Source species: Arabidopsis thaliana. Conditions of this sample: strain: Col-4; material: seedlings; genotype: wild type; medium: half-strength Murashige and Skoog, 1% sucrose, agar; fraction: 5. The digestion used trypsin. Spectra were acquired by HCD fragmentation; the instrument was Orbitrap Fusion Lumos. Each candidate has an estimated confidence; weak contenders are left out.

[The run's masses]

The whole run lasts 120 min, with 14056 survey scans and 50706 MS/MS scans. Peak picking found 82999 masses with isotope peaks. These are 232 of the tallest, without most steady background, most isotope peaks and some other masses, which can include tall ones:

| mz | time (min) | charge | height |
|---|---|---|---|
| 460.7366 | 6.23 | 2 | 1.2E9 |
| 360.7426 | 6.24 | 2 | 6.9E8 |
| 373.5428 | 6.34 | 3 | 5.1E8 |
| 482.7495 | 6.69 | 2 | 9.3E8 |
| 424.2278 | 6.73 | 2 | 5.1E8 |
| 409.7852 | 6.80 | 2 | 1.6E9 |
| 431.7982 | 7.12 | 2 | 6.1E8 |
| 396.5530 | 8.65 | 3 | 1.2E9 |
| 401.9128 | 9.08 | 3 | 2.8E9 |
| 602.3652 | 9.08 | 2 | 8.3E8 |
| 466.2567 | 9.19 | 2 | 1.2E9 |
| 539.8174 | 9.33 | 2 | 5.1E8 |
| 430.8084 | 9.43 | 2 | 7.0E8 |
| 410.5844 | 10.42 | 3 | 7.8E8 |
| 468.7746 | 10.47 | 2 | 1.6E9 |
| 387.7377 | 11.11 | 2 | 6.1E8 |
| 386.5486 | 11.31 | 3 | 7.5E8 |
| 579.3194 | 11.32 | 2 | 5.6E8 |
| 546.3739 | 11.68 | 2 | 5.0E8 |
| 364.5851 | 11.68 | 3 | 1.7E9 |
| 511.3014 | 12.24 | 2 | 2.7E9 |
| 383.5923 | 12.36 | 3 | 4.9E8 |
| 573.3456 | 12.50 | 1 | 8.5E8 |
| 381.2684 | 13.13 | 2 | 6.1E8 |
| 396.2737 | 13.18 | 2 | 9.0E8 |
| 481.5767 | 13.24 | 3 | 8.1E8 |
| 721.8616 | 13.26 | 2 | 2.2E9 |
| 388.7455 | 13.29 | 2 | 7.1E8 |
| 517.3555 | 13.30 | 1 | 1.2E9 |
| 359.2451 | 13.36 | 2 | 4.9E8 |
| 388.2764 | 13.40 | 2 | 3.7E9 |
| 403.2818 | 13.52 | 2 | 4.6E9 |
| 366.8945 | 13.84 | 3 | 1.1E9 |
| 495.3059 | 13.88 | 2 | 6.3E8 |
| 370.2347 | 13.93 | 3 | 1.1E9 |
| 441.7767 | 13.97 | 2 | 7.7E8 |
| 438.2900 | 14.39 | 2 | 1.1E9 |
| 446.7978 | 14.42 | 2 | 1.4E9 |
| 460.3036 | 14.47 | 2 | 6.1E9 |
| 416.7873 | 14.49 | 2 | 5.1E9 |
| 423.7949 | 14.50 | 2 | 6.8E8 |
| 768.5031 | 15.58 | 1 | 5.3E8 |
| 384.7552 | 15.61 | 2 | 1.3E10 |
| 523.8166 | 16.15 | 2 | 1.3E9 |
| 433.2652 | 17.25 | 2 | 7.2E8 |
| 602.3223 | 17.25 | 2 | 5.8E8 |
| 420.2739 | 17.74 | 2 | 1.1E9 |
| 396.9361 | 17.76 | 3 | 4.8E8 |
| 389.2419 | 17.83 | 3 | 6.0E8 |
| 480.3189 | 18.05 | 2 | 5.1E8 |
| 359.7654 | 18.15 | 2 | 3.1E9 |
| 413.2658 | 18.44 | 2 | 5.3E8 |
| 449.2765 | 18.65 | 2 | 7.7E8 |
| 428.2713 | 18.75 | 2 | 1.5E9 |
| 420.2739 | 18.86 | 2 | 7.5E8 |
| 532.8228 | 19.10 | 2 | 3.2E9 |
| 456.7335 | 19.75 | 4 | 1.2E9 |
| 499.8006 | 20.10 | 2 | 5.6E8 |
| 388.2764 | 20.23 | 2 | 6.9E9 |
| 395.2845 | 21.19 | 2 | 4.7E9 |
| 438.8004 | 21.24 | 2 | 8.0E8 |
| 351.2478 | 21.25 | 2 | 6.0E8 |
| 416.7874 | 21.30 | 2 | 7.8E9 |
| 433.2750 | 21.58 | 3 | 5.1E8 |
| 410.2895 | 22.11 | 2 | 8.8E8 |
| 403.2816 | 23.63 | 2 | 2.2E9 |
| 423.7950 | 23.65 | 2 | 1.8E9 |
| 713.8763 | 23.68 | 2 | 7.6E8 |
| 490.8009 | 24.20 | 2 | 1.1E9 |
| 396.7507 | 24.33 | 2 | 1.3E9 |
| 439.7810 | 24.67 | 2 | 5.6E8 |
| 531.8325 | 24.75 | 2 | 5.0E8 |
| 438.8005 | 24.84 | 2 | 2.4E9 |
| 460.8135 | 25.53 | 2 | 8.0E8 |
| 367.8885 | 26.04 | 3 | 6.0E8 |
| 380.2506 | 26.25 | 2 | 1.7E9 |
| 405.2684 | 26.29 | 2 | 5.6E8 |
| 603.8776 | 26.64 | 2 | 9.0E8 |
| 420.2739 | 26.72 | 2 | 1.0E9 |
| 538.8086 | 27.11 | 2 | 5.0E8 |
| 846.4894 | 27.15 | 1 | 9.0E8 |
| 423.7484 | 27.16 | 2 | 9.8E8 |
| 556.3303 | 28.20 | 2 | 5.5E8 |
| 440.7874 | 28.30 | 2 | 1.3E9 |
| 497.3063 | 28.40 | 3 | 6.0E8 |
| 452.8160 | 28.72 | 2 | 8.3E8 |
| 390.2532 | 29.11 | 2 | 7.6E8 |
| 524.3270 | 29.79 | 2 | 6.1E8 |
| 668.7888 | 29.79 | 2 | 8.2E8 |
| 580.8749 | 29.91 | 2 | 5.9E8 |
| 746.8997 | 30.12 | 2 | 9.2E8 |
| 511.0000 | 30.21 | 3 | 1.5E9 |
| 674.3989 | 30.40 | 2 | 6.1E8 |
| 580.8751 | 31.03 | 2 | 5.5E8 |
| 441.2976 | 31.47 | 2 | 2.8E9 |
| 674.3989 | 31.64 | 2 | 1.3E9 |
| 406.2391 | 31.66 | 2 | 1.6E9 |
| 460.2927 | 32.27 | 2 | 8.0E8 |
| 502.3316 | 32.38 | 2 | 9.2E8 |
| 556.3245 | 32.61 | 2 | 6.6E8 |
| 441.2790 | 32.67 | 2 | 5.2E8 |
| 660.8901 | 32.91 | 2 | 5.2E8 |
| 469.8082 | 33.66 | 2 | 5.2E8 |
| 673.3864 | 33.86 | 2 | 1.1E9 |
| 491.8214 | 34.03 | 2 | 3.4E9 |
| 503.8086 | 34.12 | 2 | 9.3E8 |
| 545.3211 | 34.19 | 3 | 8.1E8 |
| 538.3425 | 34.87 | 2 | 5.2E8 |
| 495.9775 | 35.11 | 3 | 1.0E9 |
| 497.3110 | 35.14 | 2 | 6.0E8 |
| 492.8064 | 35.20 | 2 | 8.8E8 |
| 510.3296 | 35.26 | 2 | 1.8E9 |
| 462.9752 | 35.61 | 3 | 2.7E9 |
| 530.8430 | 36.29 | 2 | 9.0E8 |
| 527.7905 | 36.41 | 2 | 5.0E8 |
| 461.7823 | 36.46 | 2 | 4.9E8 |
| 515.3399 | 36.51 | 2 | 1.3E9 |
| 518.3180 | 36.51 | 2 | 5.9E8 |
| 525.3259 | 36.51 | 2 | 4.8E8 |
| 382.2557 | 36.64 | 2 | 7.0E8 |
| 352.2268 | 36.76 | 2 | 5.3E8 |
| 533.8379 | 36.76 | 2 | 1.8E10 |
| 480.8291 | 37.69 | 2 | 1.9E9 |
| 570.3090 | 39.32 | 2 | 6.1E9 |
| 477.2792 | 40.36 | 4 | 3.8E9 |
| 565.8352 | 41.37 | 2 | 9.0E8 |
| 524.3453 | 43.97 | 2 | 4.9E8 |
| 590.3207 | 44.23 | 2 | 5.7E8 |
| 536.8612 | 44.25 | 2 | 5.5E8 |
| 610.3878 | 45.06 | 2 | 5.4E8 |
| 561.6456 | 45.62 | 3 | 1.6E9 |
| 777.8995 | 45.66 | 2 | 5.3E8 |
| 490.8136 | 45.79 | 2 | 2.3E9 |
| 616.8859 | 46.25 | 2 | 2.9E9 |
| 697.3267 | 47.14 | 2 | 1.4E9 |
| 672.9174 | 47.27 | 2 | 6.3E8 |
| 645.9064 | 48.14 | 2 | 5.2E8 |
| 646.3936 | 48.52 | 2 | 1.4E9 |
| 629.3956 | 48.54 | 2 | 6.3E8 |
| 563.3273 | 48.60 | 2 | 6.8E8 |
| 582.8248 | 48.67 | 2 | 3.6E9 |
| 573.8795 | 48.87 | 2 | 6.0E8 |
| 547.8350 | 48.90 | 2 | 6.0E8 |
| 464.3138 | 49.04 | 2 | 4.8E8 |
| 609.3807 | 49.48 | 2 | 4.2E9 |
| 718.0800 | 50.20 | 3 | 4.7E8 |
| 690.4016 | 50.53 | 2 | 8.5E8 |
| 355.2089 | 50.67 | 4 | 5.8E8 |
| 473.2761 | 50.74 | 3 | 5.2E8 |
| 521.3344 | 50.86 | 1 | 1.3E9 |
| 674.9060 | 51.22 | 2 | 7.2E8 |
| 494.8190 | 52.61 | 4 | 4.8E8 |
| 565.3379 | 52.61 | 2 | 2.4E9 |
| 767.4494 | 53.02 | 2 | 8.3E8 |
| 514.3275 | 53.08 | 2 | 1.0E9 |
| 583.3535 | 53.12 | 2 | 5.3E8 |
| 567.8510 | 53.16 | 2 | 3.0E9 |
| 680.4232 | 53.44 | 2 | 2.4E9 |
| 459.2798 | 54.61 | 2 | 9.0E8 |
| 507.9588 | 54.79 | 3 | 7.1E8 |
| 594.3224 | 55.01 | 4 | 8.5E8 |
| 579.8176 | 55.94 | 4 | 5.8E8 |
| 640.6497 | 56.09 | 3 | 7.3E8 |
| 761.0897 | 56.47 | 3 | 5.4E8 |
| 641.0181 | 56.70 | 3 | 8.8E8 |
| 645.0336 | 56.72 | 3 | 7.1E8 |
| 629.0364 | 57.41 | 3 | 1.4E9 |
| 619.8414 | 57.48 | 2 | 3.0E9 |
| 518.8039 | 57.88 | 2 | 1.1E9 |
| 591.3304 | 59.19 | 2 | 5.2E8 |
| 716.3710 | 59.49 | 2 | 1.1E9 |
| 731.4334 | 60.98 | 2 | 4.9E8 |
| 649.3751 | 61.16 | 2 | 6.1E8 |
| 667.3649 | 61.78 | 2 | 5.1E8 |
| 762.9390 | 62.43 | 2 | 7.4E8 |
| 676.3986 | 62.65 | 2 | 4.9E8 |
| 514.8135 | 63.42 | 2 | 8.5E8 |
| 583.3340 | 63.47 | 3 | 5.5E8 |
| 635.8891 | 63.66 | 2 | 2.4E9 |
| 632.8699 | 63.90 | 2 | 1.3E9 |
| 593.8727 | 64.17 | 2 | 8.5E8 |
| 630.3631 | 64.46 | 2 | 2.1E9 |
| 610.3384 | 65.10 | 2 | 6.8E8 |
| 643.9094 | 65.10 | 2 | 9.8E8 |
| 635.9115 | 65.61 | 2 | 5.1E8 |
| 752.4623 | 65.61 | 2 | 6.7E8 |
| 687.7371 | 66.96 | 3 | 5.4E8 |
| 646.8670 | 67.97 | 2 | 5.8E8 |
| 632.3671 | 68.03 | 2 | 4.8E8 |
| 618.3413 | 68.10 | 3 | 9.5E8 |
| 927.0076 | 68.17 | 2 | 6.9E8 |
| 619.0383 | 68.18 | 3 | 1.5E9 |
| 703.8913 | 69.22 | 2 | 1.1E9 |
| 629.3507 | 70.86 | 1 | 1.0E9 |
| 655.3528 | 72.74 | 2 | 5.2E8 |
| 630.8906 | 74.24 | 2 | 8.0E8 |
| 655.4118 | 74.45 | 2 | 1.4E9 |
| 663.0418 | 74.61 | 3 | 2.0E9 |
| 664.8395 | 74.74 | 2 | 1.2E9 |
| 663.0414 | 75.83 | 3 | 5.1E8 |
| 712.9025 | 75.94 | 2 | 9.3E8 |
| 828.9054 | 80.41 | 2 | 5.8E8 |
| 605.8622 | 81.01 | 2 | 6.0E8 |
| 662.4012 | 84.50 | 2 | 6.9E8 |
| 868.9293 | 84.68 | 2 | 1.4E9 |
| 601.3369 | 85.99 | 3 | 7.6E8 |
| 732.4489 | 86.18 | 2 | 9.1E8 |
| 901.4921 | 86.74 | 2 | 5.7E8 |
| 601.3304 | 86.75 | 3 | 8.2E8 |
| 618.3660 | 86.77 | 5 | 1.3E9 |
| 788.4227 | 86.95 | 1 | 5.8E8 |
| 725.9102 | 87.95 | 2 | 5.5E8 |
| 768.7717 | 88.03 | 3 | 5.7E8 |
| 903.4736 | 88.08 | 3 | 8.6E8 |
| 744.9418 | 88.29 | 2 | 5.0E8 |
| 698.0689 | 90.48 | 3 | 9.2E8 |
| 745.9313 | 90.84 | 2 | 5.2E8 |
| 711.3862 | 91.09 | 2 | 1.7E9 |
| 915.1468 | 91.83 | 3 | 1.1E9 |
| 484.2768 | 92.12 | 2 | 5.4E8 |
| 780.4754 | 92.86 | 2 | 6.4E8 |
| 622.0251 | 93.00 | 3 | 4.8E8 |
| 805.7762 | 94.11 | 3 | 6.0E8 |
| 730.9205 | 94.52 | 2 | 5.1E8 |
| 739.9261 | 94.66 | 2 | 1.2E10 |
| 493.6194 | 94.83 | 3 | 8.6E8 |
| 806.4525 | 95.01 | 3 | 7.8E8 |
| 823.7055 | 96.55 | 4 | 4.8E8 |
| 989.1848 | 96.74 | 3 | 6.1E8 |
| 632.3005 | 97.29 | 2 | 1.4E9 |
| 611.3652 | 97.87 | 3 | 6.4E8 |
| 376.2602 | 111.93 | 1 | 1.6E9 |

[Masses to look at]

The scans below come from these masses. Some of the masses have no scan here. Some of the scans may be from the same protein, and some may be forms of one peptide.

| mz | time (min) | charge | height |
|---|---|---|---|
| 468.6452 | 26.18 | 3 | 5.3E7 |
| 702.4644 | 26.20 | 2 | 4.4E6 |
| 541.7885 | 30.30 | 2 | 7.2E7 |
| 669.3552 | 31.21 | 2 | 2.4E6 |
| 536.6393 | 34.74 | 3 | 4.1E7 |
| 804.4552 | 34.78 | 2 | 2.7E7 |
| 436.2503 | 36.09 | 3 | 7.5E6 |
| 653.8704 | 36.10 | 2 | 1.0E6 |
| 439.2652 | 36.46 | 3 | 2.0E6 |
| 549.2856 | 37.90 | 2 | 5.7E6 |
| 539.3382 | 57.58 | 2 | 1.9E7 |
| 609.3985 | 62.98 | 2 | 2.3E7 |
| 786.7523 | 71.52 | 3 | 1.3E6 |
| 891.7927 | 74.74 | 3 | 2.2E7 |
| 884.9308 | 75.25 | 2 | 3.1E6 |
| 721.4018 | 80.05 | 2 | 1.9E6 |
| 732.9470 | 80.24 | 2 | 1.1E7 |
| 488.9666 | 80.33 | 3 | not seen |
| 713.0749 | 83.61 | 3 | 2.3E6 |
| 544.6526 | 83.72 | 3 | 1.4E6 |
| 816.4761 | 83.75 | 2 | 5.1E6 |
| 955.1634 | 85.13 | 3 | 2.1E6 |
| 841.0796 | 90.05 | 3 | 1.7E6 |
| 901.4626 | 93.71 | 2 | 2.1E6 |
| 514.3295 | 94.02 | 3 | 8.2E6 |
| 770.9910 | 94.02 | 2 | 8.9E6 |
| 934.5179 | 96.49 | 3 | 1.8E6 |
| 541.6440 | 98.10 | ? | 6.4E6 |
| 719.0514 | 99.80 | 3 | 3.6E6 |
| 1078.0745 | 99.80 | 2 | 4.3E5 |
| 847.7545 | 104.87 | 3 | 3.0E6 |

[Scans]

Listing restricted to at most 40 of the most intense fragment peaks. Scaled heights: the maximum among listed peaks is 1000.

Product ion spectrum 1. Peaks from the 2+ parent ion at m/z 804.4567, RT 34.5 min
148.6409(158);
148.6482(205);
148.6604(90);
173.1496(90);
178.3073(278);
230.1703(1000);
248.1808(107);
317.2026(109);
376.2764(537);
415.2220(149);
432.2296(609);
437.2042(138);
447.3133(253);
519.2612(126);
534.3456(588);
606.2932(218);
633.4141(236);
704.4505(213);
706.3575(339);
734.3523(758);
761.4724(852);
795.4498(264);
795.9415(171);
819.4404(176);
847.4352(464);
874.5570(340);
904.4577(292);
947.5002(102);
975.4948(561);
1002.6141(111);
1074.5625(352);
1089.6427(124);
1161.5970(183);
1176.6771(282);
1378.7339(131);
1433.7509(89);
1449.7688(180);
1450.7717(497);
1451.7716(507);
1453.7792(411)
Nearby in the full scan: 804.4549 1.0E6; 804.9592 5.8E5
Proposed sequence: [+229.1629]-SDSSQIGAVSAK[+229.1629] [firm]
Fragment matches:
- y1, 376.28
- y2, 447.31
- y3, 534.35
- y4, 633.41
- y5, 704.45
- y6, 761.47
- y7, 874.56
- y8, 1002.61
- y9, 1089.64
- y10, 1176.68
- b1, 317.20
- b2, 432.23
- b3, 519.26
- b4, 606.29
- b5, 734.35
- b6, 847.44
- b7, 904.46
- b8, 975.49
- b9, 1074.56
- b10, 1161.60
- a5, 706.36
- a6, 819.44
- a8, 947.50
- precursor-H2O^2+, 795.45
- precursor-NH3^2+, 795.94
- whole tag, 230.17

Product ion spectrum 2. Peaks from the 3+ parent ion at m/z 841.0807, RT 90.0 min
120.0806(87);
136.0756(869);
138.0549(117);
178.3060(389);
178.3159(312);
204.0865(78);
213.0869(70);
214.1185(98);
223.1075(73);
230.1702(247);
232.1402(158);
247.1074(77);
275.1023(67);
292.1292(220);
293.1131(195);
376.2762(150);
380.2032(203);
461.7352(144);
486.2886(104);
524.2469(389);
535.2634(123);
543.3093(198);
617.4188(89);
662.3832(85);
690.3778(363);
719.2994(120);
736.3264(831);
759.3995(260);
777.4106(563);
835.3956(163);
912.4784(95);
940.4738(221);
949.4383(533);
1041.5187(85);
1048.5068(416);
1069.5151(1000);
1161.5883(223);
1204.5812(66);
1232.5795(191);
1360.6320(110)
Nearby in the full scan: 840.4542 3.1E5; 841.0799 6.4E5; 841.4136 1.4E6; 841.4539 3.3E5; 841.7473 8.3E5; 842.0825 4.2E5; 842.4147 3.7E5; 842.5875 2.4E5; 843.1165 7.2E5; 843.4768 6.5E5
Proposed sequence: [+229.1629]-ANAGFSYEYQLVNVPDYEGR [firm]
Fragment matches:
- y2, 232.14
- y4, 524.25
- y6, 736.33
- y7, 835.40
- y8, 949.44
- y9, 1048.51
- y10, 1161.59
- b3, 486.29
- b4, 543.31
- b5, 690.38
- b6, 777.41
- b7, 940.47
- b8, 1069.52
- b9, 1232.58
- b10, 1360.63
- y6-NH3, 719.30
- b6-H2O, 759.40
- a5, 662.38
- a7, 912.48
- a8, 1041.52
- a9, 1204.58
- internal PD, 213.09
- internal VN, 214.12
- internal YE-H2O, 275.10
- internal YQ, 292.13
- internal YE, 293.11
- immonium F, 120.08
- immonium Y, 136.08
- whole tag, 230.17

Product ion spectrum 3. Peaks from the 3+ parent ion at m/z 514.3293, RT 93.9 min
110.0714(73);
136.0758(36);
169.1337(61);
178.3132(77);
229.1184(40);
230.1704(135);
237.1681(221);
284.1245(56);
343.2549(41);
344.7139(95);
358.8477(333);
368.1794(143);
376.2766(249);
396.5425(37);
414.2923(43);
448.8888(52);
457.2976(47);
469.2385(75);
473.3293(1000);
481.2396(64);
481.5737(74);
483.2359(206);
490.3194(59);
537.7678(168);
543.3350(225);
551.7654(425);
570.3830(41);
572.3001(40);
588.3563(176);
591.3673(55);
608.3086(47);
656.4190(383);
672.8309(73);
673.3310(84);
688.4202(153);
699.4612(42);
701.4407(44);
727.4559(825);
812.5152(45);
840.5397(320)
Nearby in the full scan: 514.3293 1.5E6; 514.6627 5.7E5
Proposed sequence: [+229.1629]-LAELALIDPK[+229.1629] [tentative]; alternatively [+229.1629]-LAELALLDPK[+229.1629] [tentative]
I/L variants: identical fragment masses.
Fragment matches for the leading candidate:
- y1, 376.28
- y2, 473.33
- y2^2+, 237.17
- y3, 588.36
- y4, 701.44
- b1, 343.25
- b2, 414.29
- b3, 543.34
- b4, 656.42
- b5, 727.46
- b6, 840.54
- a5, 699.46
- internal ID, 229.12
- whole tag, 230.17

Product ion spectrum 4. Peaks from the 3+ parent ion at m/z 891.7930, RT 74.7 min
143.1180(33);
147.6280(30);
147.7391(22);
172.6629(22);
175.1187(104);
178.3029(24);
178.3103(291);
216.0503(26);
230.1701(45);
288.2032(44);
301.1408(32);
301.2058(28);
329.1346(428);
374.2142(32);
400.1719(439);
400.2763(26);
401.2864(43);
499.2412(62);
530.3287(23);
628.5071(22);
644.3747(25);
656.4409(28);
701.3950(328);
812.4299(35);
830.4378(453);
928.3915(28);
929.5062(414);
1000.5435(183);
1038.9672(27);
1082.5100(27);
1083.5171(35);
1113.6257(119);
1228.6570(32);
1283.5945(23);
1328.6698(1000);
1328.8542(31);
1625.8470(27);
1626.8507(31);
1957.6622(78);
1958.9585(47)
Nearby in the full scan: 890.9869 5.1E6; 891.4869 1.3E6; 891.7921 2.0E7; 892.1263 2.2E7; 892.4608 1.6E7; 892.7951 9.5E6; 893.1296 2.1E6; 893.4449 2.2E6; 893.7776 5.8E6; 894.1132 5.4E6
Proposed sequence: none found

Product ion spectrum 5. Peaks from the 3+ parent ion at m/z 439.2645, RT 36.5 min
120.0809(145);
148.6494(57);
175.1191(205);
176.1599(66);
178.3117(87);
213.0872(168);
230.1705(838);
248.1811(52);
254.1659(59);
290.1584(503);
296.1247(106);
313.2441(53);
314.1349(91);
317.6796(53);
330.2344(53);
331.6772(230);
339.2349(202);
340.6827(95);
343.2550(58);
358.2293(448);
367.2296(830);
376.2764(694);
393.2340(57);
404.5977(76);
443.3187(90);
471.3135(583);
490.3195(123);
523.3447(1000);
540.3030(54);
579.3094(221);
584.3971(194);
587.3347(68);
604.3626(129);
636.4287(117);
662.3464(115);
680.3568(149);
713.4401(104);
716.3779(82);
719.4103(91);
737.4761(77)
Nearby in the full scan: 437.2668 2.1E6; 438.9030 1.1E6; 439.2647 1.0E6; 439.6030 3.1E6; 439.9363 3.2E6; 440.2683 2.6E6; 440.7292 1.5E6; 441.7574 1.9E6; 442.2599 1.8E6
Proposed sequence: [+229.1629]-HPDTIFK[+229.1629] [firm]
Fragment matches:
- y1, 376.28
- y2, 523.34
- y3, 636.43
- y4, 737.48
- b1, 367.23
- b3, 579.31
- b3^2+, 290.16
- b4, 680.36
- b4^2+, 340.68
- b4-H2O, 662.35
- b4-H2O^2+, 331.68
- a1, 339.23
- internal PD, 213.09
- internal PDT-H2O, 296.12
- internal PDT, 314.13
- immonium F, 120.08
- whole tag, 230.17

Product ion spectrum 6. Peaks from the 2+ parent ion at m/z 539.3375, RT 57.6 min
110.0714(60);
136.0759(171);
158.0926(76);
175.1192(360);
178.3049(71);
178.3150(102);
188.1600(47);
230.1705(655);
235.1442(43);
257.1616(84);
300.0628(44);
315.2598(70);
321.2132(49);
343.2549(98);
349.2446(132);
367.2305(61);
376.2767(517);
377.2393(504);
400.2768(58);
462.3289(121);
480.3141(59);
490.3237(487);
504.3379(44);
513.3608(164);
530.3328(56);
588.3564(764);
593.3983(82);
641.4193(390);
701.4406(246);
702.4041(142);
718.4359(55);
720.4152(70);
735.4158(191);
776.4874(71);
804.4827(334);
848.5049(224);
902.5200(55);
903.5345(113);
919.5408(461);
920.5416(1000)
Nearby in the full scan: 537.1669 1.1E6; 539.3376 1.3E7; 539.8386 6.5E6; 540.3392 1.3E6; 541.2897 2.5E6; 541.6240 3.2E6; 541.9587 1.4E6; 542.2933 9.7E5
Proposed sequence: [+229.1629]-LGLQYVR [firm]
Fragment matches:
- y1, 175.12
- y6, 735.42
- b1, 343.25
- b2, 400.28
- b3, 513.36
- b4, 641.42
- b5, 804.48
- y1-NH3, 158.09
- y2-NH3, 257.16
- a1, 315.26
- a5, 776.49
- precursor-H2O^2+, 530.33
- immonium Y, 136.08
- whole tag, 230.17

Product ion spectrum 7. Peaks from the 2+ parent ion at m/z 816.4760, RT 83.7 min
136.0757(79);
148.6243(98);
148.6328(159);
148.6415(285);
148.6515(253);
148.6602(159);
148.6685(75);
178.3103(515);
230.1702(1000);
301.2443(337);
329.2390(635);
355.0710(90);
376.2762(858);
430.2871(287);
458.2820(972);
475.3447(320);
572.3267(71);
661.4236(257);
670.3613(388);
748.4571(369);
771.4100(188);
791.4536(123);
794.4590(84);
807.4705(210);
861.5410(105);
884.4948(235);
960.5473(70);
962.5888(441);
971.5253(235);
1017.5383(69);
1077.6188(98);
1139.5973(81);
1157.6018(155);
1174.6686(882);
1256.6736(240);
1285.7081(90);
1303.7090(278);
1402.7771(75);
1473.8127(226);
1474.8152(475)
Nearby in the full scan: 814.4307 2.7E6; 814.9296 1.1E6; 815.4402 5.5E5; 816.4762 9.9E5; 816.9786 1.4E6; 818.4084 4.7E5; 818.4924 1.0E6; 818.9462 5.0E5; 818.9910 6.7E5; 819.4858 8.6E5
Proposed sequence: [+229.1629]-VEPDTLSWVK[+229.1629] [firm]
Fragment matches:
- y1, 376.28
- y2, 475.34
- y3, 661.42
- y4, 748.46
- y5, 861.54
- y6, 962.59
- y7, 1077.62
- y8, 1174.67
- y9, 1303.71
- b1, 329.24
- b2, 458.28
- b4, 670.36
- b5, 771.41
- b6, 884.49
- b7, 971.53
- b8, 1157.60
- b9, 1256.67
- y9-H2O, 1285.71
- b8-H2O, 1139.60
- a1, 301.24
- a2, 430.29
- precursor-H2O^2+, 807.47
- whole tag, 230.17

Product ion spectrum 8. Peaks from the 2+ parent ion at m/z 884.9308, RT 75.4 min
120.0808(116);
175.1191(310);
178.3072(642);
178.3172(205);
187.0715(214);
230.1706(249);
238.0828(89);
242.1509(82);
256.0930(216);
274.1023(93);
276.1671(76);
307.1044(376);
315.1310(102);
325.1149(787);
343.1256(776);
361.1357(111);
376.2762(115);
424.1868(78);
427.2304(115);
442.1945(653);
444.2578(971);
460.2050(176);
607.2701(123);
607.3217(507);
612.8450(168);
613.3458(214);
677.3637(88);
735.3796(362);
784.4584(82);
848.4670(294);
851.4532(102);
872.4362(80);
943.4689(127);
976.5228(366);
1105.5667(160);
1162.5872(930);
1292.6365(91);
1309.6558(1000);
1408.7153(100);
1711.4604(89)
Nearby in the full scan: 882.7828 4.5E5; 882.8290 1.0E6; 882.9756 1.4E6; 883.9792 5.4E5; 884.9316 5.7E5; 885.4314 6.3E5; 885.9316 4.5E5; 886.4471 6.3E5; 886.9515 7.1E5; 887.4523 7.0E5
Proposed sequence: [+42.0106]-GSSSVFGEQLQYPATR [firm]
Fragment matches:
- y1, 175.12
- y2, 276.17
- y4, 444.26
- y5, 607.32
- y6, 735.38
- y7, 848.47
- y8, 976.52
- y9, 1105.57
- y10, 1162.59
- y11, 1309.66
- y12, 1408.72
- b2, 187.07
- b3, 274.10
- b4, 361.14
- b5, 460.21
- b6, 607.27
- y4-NH3, 427.23
- y11-NH3, 1292.64
- b3-H2O, 256.09
- b4-H2O, 343.13
- b5-H2O, 442.19
- internal QL, 242.15
- internal GEQ, 315.13
- immonium F, 120.08

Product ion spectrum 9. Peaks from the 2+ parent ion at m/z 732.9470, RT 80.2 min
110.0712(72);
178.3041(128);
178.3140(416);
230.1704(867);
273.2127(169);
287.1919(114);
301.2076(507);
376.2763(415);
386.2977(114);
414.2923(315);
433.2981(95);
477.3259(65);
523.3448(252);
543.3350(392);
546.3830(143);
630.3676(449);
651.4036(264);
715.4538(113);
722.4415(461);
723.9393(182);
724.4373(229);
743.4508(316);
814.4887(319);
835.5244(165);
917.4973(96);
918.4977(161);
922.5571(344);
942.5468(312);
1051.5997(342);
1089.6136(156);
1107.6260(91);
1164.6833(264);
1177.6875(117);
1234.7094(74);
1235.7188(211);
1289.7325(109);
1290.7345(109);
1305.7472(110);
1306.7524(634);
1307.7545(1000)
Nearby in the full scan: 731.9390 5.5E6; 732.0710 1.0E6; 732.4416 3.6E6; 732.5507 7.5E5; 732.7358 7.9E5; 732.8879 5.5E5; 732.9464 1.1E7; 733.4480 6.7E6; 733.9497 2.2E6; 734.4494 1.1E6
Proposed sequence: [+229.1629]-AIESIAQFK[+229.1629] [firm]
Fragment matches:
- y1, 376.28
- y2, 523.34
- y3, 651.40
- y4, 722.44
- y5, 835.52
- y6, 922.56
- y7, 1051.60
- y8, 1164.68
- b1, 301.21
- b2, 414.29
- b3, 543.34
- b4, 630.37
- b5, 743.45
- b6, 814.49
- b7, 942.55
- b8, 1089.61
- a1, 273.21
- a2, 386.30
- a5, 715.45
- precursor-H2O^2+, 723.94
- precursor-NH3^2+, 724.44
- whole tag, 230.17

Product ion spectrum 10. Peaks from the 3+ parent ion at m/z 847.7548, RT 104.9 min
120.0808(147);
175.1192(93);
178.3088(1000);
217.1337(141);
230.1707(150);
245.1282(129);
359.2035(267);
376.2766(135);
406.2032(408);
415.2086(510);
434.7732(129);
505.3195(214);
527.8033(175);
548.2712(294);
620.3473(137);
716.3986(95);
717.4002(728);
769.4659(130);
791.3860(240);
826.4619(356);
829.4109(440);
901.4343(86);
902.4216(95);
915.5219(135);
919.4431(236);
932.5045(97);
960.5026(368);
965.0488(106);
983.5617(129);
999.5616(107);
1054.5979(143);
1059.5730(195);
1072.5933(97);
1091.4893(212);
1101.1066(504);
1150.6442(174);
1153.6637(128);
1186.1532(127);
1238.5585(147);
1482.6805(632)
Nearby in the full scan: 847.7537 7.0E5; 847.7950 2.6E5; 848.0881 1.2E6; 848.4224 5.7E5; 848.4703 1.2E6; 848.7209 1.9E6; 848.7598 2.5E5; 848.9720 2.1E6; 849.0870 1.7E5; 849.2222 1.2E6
Proposed sequence: [+229.1629]-ASC[+57.0215]PTTIVPFFGDQPFWGER [good]
Fragment matches:
- y1, 175.12
- y6, 791.39
- y7, 919.44
- y9, 1091.49
- y10, 1238.56
- y12, 1482.68
- b3, 548.27
- b7, 960.50
- b8, 1059.57
- y7-H2O, 901.43
- y7-NH3, 902.42
- b6-H2O, 829.41
- a7, 932.50
- immonium F, 120.08
- whole tag, 230.17
Another precursor seems to contribute: [+229.1629]-ISPIEVDAVLLTHPDVSQGVAFGVPDEK[+229.1629], 4+, precursor 848.47. Ions: y1 376.28, y2 505.32, y3 620.35, y4 717.40, b5 769.47, b7 983.56, b8 1054.60, b9 1153.66

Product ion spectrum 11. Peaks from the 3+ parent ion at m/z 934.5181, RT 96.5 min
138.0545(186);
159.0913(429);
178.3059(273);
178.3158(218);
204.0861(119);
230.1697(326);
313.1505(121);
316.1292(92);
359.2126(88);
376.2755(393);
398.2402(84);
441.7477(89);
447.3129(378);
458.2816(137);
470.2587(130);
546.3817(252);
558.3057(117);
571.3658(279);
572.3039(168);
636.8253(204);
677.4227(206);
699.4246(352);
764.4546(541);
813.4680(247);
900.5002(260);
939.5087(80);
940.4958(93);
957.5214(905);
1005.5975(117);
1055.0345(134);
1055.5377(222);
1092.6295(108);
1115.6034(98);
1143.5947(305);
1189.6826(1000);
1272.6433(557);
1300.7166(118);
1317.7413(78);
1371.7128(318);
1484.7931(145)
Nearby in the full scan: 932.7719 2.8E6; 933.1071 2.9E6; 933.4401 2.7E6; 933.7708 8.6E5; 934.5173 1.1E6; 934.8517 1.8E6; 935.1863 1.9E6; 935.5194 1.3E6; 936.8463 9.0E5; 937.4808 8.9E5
Proposed sequence: [+229.1629]-EVLQNSGWEVIQPSAGISMVAK[+229.1629] [firm]
Fragment matches:
- y1, 376.28
- y2, 447.31
- y3, 546.38
- y4, 677.42
- y5, 764.45
- y8, 1005.60
- y9, 1092.63
- y10, 1189.68
- y11, 1317.74
- b1, 359.21
- b2, 458.28
- b3, 571.37
- b4, 699.42
- b5, 813.47
- b6, 900.50
- b7, 957.52
- b8, 1143.59
- b9, 1272.64
- b10, 1371.71
- b11, 1484.79
- y11-NH3, 1300.72
- b7-H2O, 939.51
- b7-NH3, 940.50
- a8, 1115.60
- internal QPS, 313.15
- internal WE, 316.13
- internal EVIQ, 470.26
- immonium W, 159.09
- whole tag, 230.17

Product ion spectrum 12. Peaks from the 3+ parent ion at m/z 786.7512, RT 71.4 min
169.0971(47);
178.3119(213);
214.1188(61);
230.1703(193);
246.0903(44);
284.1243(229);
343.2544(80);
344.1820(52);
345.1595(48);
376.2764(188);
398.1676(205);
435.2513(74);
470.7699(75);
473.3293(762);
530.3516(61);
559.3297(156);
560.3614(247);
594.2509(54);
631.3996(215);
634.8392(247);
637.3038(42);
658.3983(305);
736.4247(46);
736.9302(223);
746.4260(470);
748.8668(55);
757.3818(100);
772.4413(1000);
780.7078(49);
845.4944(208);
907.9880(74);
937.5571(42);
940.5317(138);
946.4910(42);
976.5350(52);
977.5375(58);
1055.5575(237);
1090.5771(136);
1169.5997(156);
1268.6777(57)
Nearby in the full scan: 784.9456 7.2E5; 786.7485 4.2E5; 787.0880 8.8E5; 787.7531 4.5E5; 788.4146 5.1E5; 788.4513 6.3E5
Proposed sequence: [+229.1629]-ISEVNPADNVNMVDASPK[+229.1629] [firm]
Fragment matches:
- y1, 376.28
- y2, 473.33
- y3, 560.36
- y4, 631.40
- y5, 746.43
- y6, 845.49
- y7, 976.54
- y8, 1090.58
- b1, 343.25
- b3, 559.33
- b4, 658.40
- b5, 772.44
- b7, 940.53
- b8, 1055.56
- b9, 1169.60
- b10, 1268.68
- internal PA, 169.10
- internal VN, 214.12
- internal NM, 246.09
- internal PAD, 284.12
- internal VNM, 345.16
- internal NPAD, 398.17
- whole tag, 230.17
- y7 isotope, 977.54

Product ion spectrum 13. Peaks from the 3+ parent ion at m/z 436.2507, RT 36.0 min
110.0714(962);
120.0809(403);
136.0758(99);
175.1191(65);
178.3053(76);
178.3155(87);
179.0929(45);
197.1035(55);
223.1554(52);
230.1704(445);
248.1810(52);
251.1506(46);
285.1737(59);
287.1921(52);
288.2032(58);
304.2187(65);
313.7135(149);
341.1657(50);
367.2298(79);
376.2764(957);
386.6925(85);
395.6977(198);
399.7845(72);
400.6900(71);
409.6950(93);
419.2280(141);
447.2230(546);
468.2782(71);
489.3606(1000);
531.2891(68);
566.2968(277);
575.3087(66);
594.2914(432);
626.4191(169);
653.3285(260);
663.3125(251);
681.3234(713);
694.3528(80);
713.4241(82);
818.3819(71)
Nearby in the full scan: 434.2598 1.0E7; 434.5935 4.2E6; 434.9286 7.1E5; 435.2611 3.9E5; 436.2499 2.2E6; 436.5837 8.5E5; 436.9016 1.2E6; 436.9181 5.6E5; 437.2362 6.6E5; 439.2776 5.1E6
Proposed sequence: [+229.1629]-GC[+57.0215]FSHLK[+229.1629] [firm]
Fragment matches:
- y1, 376.28
- y2, 489.36
- y3, 626.42
- y3^2+, 313.71
- b1, 287.19
- b2, 447.22
- b3, 594.29
- b4, 681.32
- b5, 818.38
- b5^2+, 409.70
- b4-H2O, 663.31
- b5-H2O^2+, 400.69
- a2, 419.23
- a3, 566.30
- a4, 653.33
- internal HL-CO, 223.16
- internal HL, 251.15
- immonium H, 110.07
- immonium F, 120.08
- whole tag, 230.17

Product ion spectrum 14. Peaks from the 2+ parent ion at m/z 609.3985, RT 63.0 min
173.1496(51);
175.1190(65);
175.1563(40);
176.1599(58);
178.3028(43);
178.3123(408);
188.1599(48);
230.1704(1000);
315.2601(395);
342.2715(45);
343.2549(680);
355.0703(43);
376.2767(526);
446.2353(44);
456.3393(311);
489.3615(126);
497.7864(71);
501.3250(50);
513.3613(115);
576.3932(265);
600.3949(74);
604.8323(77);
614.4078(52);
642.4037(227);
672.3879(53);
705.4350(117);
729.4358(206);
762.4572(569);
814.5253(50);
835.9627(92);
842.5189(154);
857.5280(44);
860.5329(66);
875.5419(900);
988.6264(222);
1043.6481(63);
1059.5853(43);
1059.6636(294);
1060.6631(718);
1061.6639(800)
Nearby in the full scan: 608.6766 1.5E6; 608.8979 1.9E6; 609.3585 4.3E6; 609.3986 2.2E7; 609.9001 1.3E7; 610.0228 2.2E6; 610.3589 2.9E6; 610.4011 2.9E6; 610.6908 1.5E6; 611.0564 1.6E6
Proposed sequence: [+229.1629]-ILGESIK[+229.1629] [firm]
Fragment matches:
- y1, 376.28
- y2, 489.36
- y3, 576.39
- y4, 705.44
- y5, 762.46
- y6, 875.54
- b1, 343.25
- b2, 456.34
- b3, 513.36
- b4, 642.40
- b5, 729.44
- b6, 842.52
- y6-H2O, 857.53
- a1, 315.26
- a4, 614.41
- a6, 814.53
- precursor-H2O^2+, 600.39
- whole tag, 230.17

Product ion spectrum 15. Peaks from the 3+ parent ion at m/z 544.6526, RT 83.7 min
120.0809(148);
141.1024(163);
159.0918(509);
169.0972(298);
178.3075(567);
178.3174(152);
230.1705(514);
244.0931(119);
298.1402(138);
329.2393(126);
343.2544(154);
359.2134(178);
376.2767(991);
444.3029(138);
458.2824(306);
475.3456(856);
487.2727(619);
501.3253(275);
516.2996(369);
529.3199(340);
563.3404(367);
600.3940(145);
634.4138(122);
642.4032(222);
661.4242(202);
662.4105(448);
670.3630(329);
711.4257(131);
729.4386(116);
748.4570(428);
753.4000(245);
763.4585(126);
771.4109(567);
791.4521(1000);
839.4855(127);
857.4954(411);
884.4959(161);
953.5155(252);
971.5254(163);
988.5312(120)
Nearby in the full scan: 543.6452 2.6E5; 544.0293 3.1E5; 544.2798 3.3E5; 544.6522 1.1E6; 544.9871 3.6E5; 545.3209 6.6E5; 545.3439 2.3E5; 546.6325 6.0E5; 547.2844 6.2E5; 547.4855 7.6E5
Same neutral mass as scan 7, at another charge and at about the same time. The peaks in common include scan 7's b4, b5, b6, b7, y1, y2, y3 and y4.
Proposed sequence: [+229.1629]-VEPDTLSWVK[+229.1629] [firm]
Fragment matches:
- y1, 376.28
- y2, 475.35
- y3, 661.42
- y4, 748.46
- b1, 329.24
- b2, 458.28
- b4, 670.36
- b5, 771.41
- b6, 884.50
- b7, 971.53
- b5-H2O, 753.40
- b7-H2O, 953.52
- immonium W, 159.09
- whole tag, 230.17

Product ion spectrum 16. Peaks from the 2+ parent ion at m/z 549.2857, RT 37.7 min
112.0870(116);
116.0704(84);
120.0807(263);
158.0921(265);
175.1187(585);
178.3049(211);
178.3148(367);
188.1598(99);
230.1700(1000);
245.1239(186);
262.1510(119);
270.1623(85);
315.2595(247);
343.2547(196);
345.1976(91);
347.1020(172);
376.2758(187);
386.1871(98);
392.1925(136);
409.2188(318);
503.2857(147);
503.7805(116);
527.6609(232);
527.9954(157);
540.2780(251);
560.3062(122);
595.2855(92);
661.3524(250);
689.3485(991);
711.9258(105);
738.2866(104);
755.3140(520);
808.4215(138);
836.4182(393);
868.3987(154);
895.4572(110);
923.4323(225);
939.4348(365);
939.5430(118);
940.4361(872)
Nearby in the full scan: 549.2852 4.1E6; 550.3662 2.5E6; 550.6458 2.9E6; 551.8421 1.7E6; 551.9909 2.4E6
Proposed sequence: [+229.1629]-IC[+57.0215]GEFSR [firm]
Fragment matches:
- y1, 175.12
- y2, 262.15
- y3, 409.22
- y5, 595.29
- y6, 755.31
- b1, 343.25
- b2, 503.29
- b3, 560.31
- b4, 689.35
- b5, 836.42
- y1-NH3, 158.09
- y2-NH3, 245.12
- y3-NH3, 392.19
- y6-NH3, 738.29
- a1, 315.26
- a4, 661.35
- a5, 808.42
- precursor-H2O^2+, 540.28
- internal C[+57.0215]GE, 347.10
- immonium R-NH3, 112.09
- immonium F, 120.08
- whole tag, 230.17

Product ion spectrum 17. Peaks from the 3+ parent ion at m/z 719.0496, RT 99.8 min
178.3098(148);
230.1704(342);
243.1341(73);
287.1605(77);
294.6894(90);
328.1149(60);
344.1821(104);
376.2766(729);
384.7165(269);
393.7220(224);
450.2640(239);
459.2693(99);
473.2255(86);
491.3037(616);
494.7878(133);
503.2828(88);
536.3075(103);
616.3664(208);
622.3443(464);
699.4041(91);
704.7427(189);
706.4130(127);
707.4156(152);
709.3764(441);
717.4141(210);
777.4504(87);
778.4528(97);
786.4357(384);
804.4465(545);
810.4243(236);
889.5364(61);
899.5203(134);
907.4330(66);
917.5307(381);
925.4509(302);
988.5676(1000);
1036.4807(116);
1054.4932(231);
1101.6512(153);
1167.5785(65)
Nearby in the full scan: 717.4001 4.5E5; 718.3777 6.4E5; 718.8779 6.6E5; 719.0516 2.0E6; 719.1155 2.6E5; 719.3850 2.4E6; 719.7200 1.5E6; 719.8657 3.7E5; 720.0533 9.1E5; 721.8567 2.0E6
Proposed sequence: [+229.1629]-SWLTSLAIEDTSMDK[+229.1629] [firm]
Fragment matches:
- y1, 376.28
- y2, 491.30
- y3, 622.34
- y4, 709.38
- y5, 810.42
- y6, 925.45
- y7, 1054.49
- y8, 1167.58
- b2, 503.28
- b3, 616.37
- b4, 717.41
- b5, 804.45
- b6, 917.53
- b7, 988.57
- b8, 1101.65
- y6-H2O, 907.43
- y7-H2O, 1036.48
- b4-H2O, 699.40
- b5-H2O, 786.44
- b6-H2O, 899.52
- a6, 889.54
- internal IE, 243.13
- whole tag, 230.17

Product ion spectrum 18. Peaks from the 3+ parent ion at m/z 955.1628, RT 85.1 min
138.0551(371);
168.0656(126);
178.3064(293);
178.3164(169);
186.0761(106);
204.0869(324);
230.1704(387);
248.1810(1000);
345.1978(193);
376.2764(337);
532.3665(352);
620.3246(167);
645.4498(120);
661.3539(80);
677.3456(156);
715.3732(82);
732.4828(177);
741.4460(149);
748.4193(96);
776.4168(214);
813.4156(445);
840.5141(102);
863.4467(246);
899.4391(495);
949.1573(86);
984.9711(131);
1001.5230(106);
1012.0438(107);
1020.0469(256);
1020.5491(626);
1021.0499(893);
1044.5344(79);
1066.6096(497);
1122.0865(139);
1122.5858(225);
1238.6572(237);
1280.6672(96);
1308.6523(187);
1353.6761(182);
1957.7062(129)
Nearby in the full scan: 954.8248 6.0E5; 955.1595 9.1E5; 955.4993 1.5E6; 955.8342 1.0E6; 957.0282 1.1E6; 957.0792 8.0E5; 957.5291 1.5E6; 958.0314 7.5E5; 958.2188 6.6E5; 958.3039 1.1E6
Proposed sequence: unidentified

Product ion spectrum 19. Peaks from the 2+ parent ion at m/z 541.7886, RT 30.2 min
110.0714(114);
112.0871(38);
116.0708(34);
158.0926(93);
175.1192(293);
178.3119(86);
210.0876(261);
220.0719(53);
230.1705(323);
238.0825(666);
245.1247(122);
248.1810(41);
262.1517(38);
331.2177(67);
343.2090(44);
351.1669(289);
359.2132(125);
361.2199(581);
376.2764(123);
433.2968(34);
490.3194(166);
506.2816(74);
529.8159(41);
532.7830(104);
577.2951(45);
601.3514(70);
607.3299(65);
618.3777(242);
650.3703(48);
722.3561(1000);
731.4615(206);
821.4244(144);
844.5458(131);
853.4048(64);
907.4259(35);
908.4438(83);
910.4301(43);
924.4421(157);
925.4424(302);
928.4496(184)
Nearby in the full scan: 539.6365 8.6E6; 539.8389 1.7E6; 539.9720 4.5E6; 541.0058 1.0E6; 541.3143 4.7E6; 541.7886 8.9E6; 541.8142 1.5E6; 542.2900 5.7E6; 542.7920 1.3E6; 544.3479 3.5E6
Proposed sequence: [+229.1629]-EFTDVSR [firm]
Fragment matches:
- y1, 175.12
- y2, 262.15
- y3, 361.22
- y5, 577.30
- b1, 359.21
- b2, 506.28
- b3, 607.33
- b4, 722.36
- b5, 821.42
- y1-NH3, 158.09
- y2-NH3, 245.12
- y3-H2O, 343.21
- a1, 331.22
- precursor-H2O^2+, 532.78
- immonium R-NH3, 112.09
- whole tag, 230.17

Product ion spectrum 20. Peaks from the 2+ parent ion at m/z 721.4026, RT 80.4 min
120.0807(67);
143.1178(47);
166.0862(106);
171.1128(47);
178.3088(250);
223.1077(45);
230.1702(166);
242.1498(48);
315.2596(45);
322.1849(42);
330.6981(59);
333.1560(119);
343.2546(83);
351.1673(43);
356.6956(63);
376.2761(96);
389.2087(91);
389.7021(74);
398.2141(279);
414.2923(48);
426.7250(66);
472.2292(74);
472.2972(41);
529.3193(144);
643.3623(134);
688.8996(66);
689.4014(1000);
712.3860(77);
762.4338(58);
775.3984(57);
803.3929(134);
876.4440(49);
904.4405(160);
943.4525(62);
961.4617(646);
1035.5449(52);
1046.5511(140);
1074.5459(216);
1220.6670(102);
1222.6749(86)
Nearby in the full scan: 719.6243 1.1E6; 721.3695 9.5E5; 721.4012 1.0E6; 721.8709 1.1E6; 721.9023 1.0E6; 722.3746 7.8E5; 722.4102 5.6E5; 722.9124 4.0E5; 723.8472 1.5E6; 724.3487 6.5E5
Proposed sequence: [+229.1629]-LENM[+15.9949]FWK[+229.1629] [good]
Fragment matches:
- y1, 376.28
- b1, 343.25
- b2, 472.30
- y6-CH4SO, 1035.54
- a1, 315.26
- precursor-CH4SO^2+, 689.40
- precursor-H2O^2+, 712.39
- immonium F, 120.08
- whole tag, 230.17

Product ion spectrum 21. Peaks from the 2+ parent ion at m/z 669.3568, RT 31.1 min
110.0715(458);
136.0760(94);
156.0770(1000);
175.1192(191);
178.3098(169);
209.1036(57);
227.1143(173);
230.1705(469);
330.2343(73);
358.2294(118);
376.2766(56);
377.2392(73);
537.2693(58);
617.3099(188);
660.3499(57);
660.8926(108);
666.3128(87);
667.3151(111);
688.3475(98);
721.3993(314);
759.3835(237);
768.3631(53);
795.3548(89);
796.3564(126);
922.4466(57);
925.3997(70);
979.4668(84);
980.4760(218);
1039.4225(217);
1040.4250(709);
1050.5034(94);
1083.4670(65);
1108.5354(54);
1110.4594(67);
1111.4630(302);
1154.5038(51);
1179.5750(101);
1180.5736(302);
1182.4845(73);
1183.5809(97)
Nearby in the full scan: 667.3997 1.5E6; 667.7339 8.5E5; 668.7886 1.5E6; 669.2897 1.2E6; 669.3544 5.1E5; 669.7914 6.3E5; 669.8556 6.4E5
Proposed sequence: [+229.1629]-QSGDAAYGALR [firm]
Fragment matches:
- y1, 175.12
- y7, 721.40
- y10, 980.48
- b1, 358.23
- b4, 617.31
- b5, 688.35
- b6, 759.38
- b7, 922.45
- b8, 979.47
- b9, 1050.50
- a1, 330.23
- precursor-H2O^2+, 660.35
- immonium Y, 136.08
- whole tag, 230.17
Another precursor seems to contribute: [+229.1629]-FC[+57.0215]EEEDAAH, 2+, precursor 668.79. Ions: y1 156.08, y2 227.11, b2 537.27, b3 666.31, b4 795.35, b6 1039.42, b7 1110.46

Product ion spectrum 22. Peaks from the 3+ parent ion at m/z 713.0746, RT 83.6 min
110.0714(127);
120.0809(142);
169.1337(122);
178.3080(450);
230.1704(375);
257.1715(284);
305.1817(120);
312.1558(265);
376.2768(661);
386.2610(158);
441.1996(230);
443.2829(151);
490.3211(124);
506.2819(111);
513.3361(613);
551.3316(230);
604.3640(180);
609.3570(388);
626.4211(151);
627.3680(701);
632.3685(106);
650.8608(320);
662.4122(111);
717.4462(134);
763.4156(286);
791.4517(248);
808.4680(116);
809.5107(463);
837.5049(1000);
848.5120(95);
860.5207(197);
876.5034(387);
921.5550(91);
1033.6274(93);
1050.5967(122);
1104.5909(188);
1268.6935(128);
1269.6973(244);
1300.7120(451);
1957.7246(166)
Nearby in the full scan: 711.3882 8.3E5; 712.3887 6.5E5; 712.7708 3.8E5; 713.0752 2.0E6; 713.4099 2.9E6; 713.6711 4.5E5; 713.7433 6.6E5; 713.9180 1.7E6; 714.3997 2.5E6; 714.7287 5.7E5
Proposed sequence: [+229.1629]-GVGPSPIPVDEFSLHK[+229.1629] [firm]
Fragment matches:
- y1, 376.28
- y2, 513.34
- y2^2+, 257.17
- y3, 626.42
- y5, 860.52
- y7, 1104.59
- y9, 1300.71
- y9^2+, 650.86
- b2, 386.26
- b3, 443.28
- b5, 627.37
- b7, 837.50
- b9, 1033.63
- b5-H2O, 609.36
- a7, 809.51
- internal PVD, 312.16
- internal PVDE, 441.20
- immonium H, 110.07
- immonium F, 120.08
- whole tag, 230.17

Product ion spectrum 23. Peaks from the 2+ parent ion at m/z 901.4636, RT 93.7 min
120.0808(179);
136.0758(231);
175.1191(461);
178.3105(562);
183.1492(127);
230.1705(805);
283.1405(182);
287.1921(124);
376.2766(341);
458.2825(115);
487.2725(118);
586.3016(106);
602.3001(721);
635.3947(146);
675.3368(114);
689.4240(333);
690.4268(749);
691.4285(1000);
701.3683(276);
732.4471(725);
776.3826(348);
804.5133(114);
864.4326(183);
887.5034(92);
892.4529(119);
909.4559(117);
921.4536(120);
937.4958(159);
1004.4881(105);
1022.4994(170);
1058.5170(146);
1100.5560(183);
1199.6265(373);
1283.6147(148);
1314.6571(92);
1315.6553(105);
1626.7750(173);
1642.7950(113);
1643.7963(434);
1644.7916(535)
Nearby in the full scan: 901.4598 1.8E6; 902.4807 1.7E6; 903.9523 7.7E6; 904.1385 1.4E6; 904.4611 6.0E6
Proposed sequence: [+229.1629]-GAEDVYGTFNVLMR via the M+1 peak [firm]
Fragment matches:
- y1, 175.12
- y8, 937.50
- y9, 1100.56
- y10, 1199.63
- y11, 1314.66
- b1, 287.19
- b3, 487.27
- b4, 602.30
- b5, 701.37
- b6, 864.43
- b7, 921.45
- b8, 1022.50
- b10, 1283.61
- b8-H2O, 1004.49
- precursor-NH3^2+, 892.45
- immonium F, 120.08
- immonium Y, 136.08
- whole tag, 230.17
- y11 isotope, 1315.66

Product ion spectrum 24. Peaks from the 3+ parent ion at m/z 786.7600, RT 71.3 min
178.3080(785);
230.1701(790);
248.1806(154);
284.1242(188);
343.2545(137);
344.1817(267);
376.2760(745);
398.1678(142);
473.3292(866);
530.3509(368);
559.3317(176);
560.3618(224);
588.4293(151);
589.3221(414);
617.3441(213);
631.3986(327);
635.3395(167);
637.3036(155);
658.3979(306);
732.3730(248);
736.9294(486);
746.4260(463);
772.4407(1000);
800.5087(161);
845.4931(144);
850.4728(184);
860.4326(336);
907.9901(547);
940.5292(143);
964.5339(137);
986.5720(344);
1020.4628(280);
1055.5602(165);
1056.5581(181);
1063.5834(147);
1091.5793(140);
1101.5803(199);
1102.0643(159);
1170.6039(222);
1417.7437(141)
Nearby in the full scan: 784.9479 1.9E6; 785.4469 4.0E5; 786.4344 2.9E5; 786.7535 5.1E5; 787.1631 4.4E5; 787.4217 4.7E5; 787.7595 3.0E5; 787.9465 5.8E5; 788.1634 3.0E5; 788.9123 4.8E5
Same precursor as scan 12 and at about the same time. Recurring here: scan 12's b7, b8, y1, y2, y3, y4, y5 and y6.
Proposed sequence: [+229.1629]-ISEVNPADNVNMVDASPK[+229.1629] [good]
Fragment matches:
- y1, 376.28
- y2, 473.33
- y3, 560.36
- y4, 631.40
- y5, 746.43
- y6, 845.49
- b1, 343.25
- b3, 559.33
- b4, 658.40
- b5, 772.44
- b7, 940.53
- b8, 1055.56
- internal PAD, 284.12
- internal NPAD, 398.17
- whole tag, 230.17
- b8 isotope, 1056.56

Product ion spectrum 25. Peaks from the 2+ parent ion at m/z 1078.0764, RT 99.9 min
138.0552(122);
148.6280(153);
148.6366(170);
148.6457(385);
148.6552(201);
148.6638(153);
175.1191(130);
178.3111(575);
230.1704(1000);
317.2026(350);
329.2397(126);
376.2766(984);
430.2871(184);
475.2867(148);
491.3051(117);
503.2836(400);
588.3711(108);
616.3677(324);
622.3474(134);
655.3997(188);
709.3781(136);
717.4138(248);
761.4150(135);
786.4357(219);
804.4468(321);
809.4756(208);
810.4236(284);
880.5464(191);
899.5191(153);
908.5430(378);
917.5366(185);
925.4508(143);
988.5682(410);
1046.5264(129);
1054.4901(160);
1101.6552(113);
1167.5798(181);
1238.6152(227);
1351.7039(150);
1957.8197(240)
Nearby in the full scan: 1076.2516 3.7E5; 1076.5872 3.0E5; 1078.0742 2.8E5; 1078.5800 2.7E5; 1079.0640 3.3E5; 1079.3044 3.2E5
The same neutral mass as scan 17, at another charge and at about the same time. The peaks in common include scan 17's y1, y2, y3, y4, y5, y6, y7 and y8.
Proposed sequence: [+229.1629]-SWLTSLAIEDTSMDK[+229.1629] [firm]
Fragment matches:
- y1, 376.28
- y2, 491.31
- y3, 622.35
- y4, 709.38
- y5, 810.42
- y6, 925.45
- y7, 1054.49
- y8, 1167.58
- y9, 1238.62
- y10, 1351.70
- b1, 317.20
- b2, 503.28
- b3, 616.37
- b4, 717.41
- b5, 804.45
- b6, 917.54
- b7, 988.57
- b8, 1101.66
- b5-H2O, 786.44
- b6-H2O, 899.52
- a2, 475.29
- a3, 588.37
- whole tag, 230.17

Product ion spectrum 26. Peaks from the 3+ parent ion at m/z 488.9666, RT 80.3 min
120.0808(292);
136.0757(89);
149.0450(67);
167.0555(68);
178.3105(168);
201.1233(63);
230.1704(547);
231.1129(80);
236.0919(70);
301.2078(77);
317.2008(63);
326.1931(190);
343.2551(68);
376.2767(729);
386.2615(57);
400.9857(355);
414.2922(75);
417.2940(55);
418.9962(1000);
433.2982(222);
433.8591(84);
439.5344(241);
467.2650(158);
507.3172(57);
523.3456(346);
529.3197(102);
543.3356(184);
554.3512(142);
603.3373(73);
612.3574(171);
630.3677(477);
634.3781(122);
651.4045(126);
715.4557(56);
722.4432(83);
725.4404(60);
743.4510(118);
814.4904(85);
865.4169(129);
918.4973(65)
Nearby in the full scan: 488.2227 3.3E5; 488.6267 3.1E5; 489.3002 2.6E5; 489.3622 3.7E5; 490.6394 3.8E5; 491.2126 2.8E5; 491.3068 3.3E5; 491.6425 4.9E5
Same neutral mass as scan 9, at another charge and at about the same time. The peaks in common include scan 9's b3, b4, b5, b6, y1, y2, y3 and y4.
Proposed sequence: [+229.1629]-AIESIAQFK[+229.1629] [firm]
Fragment matches:
- y1, 376.28
- y2, 523.35
- y3, 651.40
- y4, 722.44
- b1, 301.21
- b2, 414.29
- b3, 543.34
- b4, 630.37
- b5, 743.45
- b6, 814.49
- y3-NH3, 634.38
- b4-H2O, 612.36
- b5-H2O, 725.44
- a5, 715.46
- internal SI, 201.12
- immonium F, 120.08
- whole tag, 230.17

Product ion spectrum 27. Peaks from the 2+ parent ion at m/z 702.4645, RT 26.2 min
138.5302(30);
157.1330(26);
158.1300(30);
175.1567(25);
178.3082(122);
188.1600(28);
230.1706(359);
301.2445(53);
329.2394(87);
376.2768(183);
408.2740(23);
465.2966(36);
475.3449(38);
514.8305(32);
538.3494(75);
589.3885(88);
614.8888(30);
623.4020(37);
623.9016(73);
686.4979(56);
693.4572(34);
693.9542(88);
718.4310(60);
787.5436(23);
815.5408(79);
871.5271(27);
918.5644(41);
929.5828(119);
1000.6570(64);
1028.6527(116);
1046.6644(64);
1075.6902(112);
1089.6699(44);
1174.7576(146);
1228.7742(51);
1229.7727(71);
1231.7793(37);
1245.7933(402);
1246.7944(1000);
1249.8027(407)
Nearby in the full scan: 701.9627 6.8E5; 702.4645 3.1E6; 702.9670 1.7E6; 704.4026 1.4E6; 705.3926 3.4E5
Proposed sequence: [+229.1629]-VK[+229.1629]EAAAK[+229.1629] [speculative]
Fragment matches:
- y1, 376.28
- y4, 589.39
- y5, 718.43
- y6, 1075.69
- y6^2+, 538.35
- b1, 329.24
- b2, 686.50
- b3, 815.54
- b6, 1028.65
- b6^2+, 514.83
- a1, 301.24
- a3, 787.54
- a6, 1000.66
- precursor-H2O^2+, 693.46
- precursor-NH3^2+, 693.95
- whole tag, 230.17

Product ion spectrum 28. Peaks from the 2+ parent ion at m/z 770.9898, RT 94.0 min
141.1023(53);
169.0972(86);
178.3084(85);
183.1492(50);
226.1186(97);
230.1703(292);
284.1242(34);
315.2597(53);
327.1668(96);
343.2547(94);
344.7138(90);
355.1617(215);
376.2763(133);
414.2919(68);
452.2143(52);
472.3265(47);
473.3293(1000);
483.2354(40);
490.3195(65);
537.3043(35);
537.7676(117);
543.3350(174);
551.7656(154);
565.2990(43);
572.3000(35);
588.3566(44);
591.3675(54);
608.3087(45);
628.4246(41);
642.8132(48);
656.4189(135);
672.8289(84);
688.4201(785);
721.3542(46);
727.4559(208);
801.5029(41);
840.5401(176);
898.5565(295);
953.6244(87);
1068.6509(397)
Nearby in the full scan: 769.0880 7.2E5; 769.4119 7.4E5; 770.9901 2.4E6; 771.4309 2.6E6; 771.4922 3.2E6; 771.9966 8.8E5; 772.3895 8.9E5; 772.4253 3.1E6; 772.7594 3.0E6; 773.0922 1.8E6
Proposed sequence: [+229.1629]-LAELALIDPK[+229.1629] [tentative]; alternatively [+229.1629]-LAELALLDPK[+229.1629] [tentative]
I/L variants: identical fragment masses.
Fragment matches for the leading candidate:
- y1, 376.28
- y2, 473.33
- y3, 588.36
- b1, 343.25
- b2, 414.29
- b3, 543.34
- b4, 656.42
- b5, 727.46
- b6, 840.54
- b7, 953.62
- b8, 1068.65
- a1, 315.26
- a4, 628.42
- whole tag, 230.17

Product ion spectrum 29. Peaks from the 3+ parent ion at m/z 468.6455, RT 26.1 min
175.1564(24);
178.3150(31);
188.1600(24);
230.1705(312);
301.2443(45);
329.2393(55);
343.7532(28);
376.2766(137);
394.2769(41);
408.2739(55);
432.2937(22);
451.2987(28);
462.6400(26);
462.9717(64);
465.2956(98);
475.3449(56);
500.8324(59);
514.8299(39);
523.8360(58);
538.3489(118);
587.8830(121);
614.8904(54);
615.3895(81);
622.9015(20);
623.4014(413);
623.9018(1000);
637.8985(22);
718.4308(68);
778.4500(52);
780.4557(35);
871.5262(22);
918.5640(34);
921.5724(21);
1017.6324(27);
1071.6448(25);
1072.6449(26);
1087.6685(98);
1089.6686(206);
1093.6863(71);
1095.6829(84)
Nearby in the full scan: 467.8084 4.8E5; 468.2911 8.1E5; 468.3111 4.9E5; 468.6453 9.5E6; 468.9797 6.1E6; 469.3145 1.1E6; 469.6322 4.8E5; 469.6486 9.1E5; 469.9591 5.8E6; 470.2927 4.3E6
Proposed sequence: [+229.1629]-VK[+229.1629]EAAAK[+229.1629] [tentative]
Fragment matches:
- y1, 376.28
- y5, 718.43
- y6^2+, 538.35
- b1, 329.24
- b2^2+, 343.75
- b3^2+, 408.27
- b6^2+, 514.83
- a1, 301.24
- precursor-H2O^3+, 462.64
- precursor-NH3^3+, 462.97
- whole tag, 230.17

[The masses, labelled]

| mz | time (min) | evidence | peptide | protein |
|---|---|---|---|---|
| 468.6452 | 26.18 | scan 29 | [+229.1629]-VK[+229.1629]EAAAK[+229.1629] (uncertain) | At1g48610, if the peptide is right |
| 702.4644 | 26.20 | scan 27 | [+229.1629]-VK[+229.1629]EAAAK[+229.1629] (only a guess) | At1g48610, if the peptide is right |
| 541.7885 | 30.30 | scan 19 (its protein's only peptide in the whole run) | [+229.1629]-EFTDVSR | IMPL1 (rests on one peptide) |
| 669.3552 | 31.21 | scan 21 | [+229.1629]-QSGDAAYGALR | MMT1 |
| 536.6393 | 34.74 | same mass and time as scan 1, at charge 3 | [+229.1629]-SDSSQIGAVSAK[+229.1629] | At1g48610 |
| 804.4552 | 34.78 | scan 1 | [+229.1629]-SDSSQIGAVSAK[+229.1629] | At1g48610 |
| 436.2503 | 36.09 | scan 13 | [+229.1629]-GC[+57.0215]FSHLK[+229.1629] | EMB2765 (A0A178VV92) |
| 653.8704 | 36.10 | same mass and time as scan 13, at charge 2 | [+229.1629]-GC[+57.0215]FSHLK[+229.1629] | EMB2765 (A0A178VV92) |
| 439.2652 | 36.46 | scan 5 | [+229.1629]-HPDTIFK[+229.1629] | MMT1 |
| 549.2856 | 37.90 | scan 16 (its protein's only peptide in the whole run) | [+229.1629]-IC[+57.0215]GEFSR | At5g18400 (rests on one peptide) |
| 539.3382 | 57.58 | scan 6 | [+229.1629]-LGLQYVR | EMB2765 (A0A178VV92) |
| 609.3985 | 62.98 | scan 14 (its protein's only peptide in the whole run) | [+229.1629]-ILGESIK[+229.1629] | MAM3 (rests on one peptide) |
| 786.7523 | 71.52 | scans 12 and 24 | [+229.1629]-ISEVNPADNVNMVDASPK[+229.1629] | EMB2765 (A0A178VV92) |
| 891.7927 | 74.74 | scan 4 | unlabelled | - |
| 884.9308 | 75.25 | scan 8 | [+42.0106]-GSSSVFGEQLQYPATR | Prolyl endopeptidase (F4I2A0) |
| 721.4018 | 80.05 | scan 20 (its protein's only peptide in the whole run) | [+229.1629]-LENM[+15.9949]FWK[+229.1629] | hypothetical protein (A0A5S9XBU1) (rests on one peptide) |
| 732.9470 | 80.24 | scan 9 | [+229.1629]-AIESIAQFK[+229.1629] | MMT1 |
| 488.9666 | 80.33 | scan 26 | [+229.1629]-AIESIAQFK[+229.1629] | MMT1 |
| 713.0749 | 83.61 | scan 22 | [+229.1629]-GVGPSPIPVDEFSLHK[+229.1629] | UGT80A2 |
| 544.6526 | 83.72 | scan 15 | [+229.1629]-VEPDTLSWVK[+229.1629] | Prolyl endopeptidase (F4I2A0) |
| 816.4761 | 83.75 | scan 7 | [+229.1629]-VEPDTLSWVK[+229.1629] | Prolyl endopeptidase (F4I2A0) |
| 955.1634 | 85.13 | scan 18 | unlabelled | - |
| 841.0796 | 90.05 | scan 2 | [+229.1629]-ANAGFSYEYQLVNVPDYEGR | EMB2765 (A0A178VV92) |
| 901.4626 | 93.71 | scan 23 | [+229.1629]-GAEDVYGTFNVLMR via the M+1 peak | EMB2765 (A0A178VV92) |
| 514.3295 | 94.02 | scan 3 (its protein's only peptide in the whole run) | [+229.1629]-LAELALIDPK[+229.1629] (I or L uncertain) | POSF21 (or a close relative) (rests on one peptide) |
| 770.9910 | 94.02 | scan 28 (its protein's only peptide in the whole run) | [+229.1629]-LAELALIDPK[+229.1629] (I or L uncertain) | POSF21 (or a close relative) (rests on one peptide) |
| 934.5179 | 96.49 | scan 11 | [+229.1629]-EVLQNSGWEVIQPSAGISMVAK[+229.1629] | MMT1 |
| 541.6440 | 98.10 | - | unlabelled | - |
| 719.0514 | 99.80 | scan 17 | [+229.1629]-SWLTSLAIEDTSMDK[+229.1629] | MMT1 |
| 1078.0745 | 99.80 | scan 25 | [+229.1629]-SWLTSLAIEDTSMDK[+229.1629] | MMT1 |
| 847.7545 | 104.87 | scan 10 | [+229.1629]-ASC[+57.0215]PTTIVPFFGDQPFWGER | UGT80A2 |

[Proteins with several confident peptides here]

- Scans 2, 6, 12, 13, 23 and 24: 5 peptides of EMB2765 (AXX17_At2g35650, A0A178VV92). These scans cover residues 634-640, 697-710, 821-838, 1057-1063 and 1230-1249 of its 1509 residues.
- Scans 5, 9, 11, 17, 21, 25 and 26: 5 peptides of Methionine S-methyltransferase (MMT1, Q9LTB2). These scans cover residues 16-26, 108-114, 483-497, 972-993 and 1058-1066 of its 1071 residues.
- Scans 7, 8 and 15: 2 peptides of Prolyl endopeptidase (At1g76140, F4I2A0). These scans cover residues 66-81 and 234-243 of its 795 residues.
- Scans 10 and 22: 2 peptides of Sterol 3-beta-glucosyltransferase UGT80A2 (UGT80A2, Q9M8Z7). These scans cover residues 530-549 and 554-569 of its 637 residues.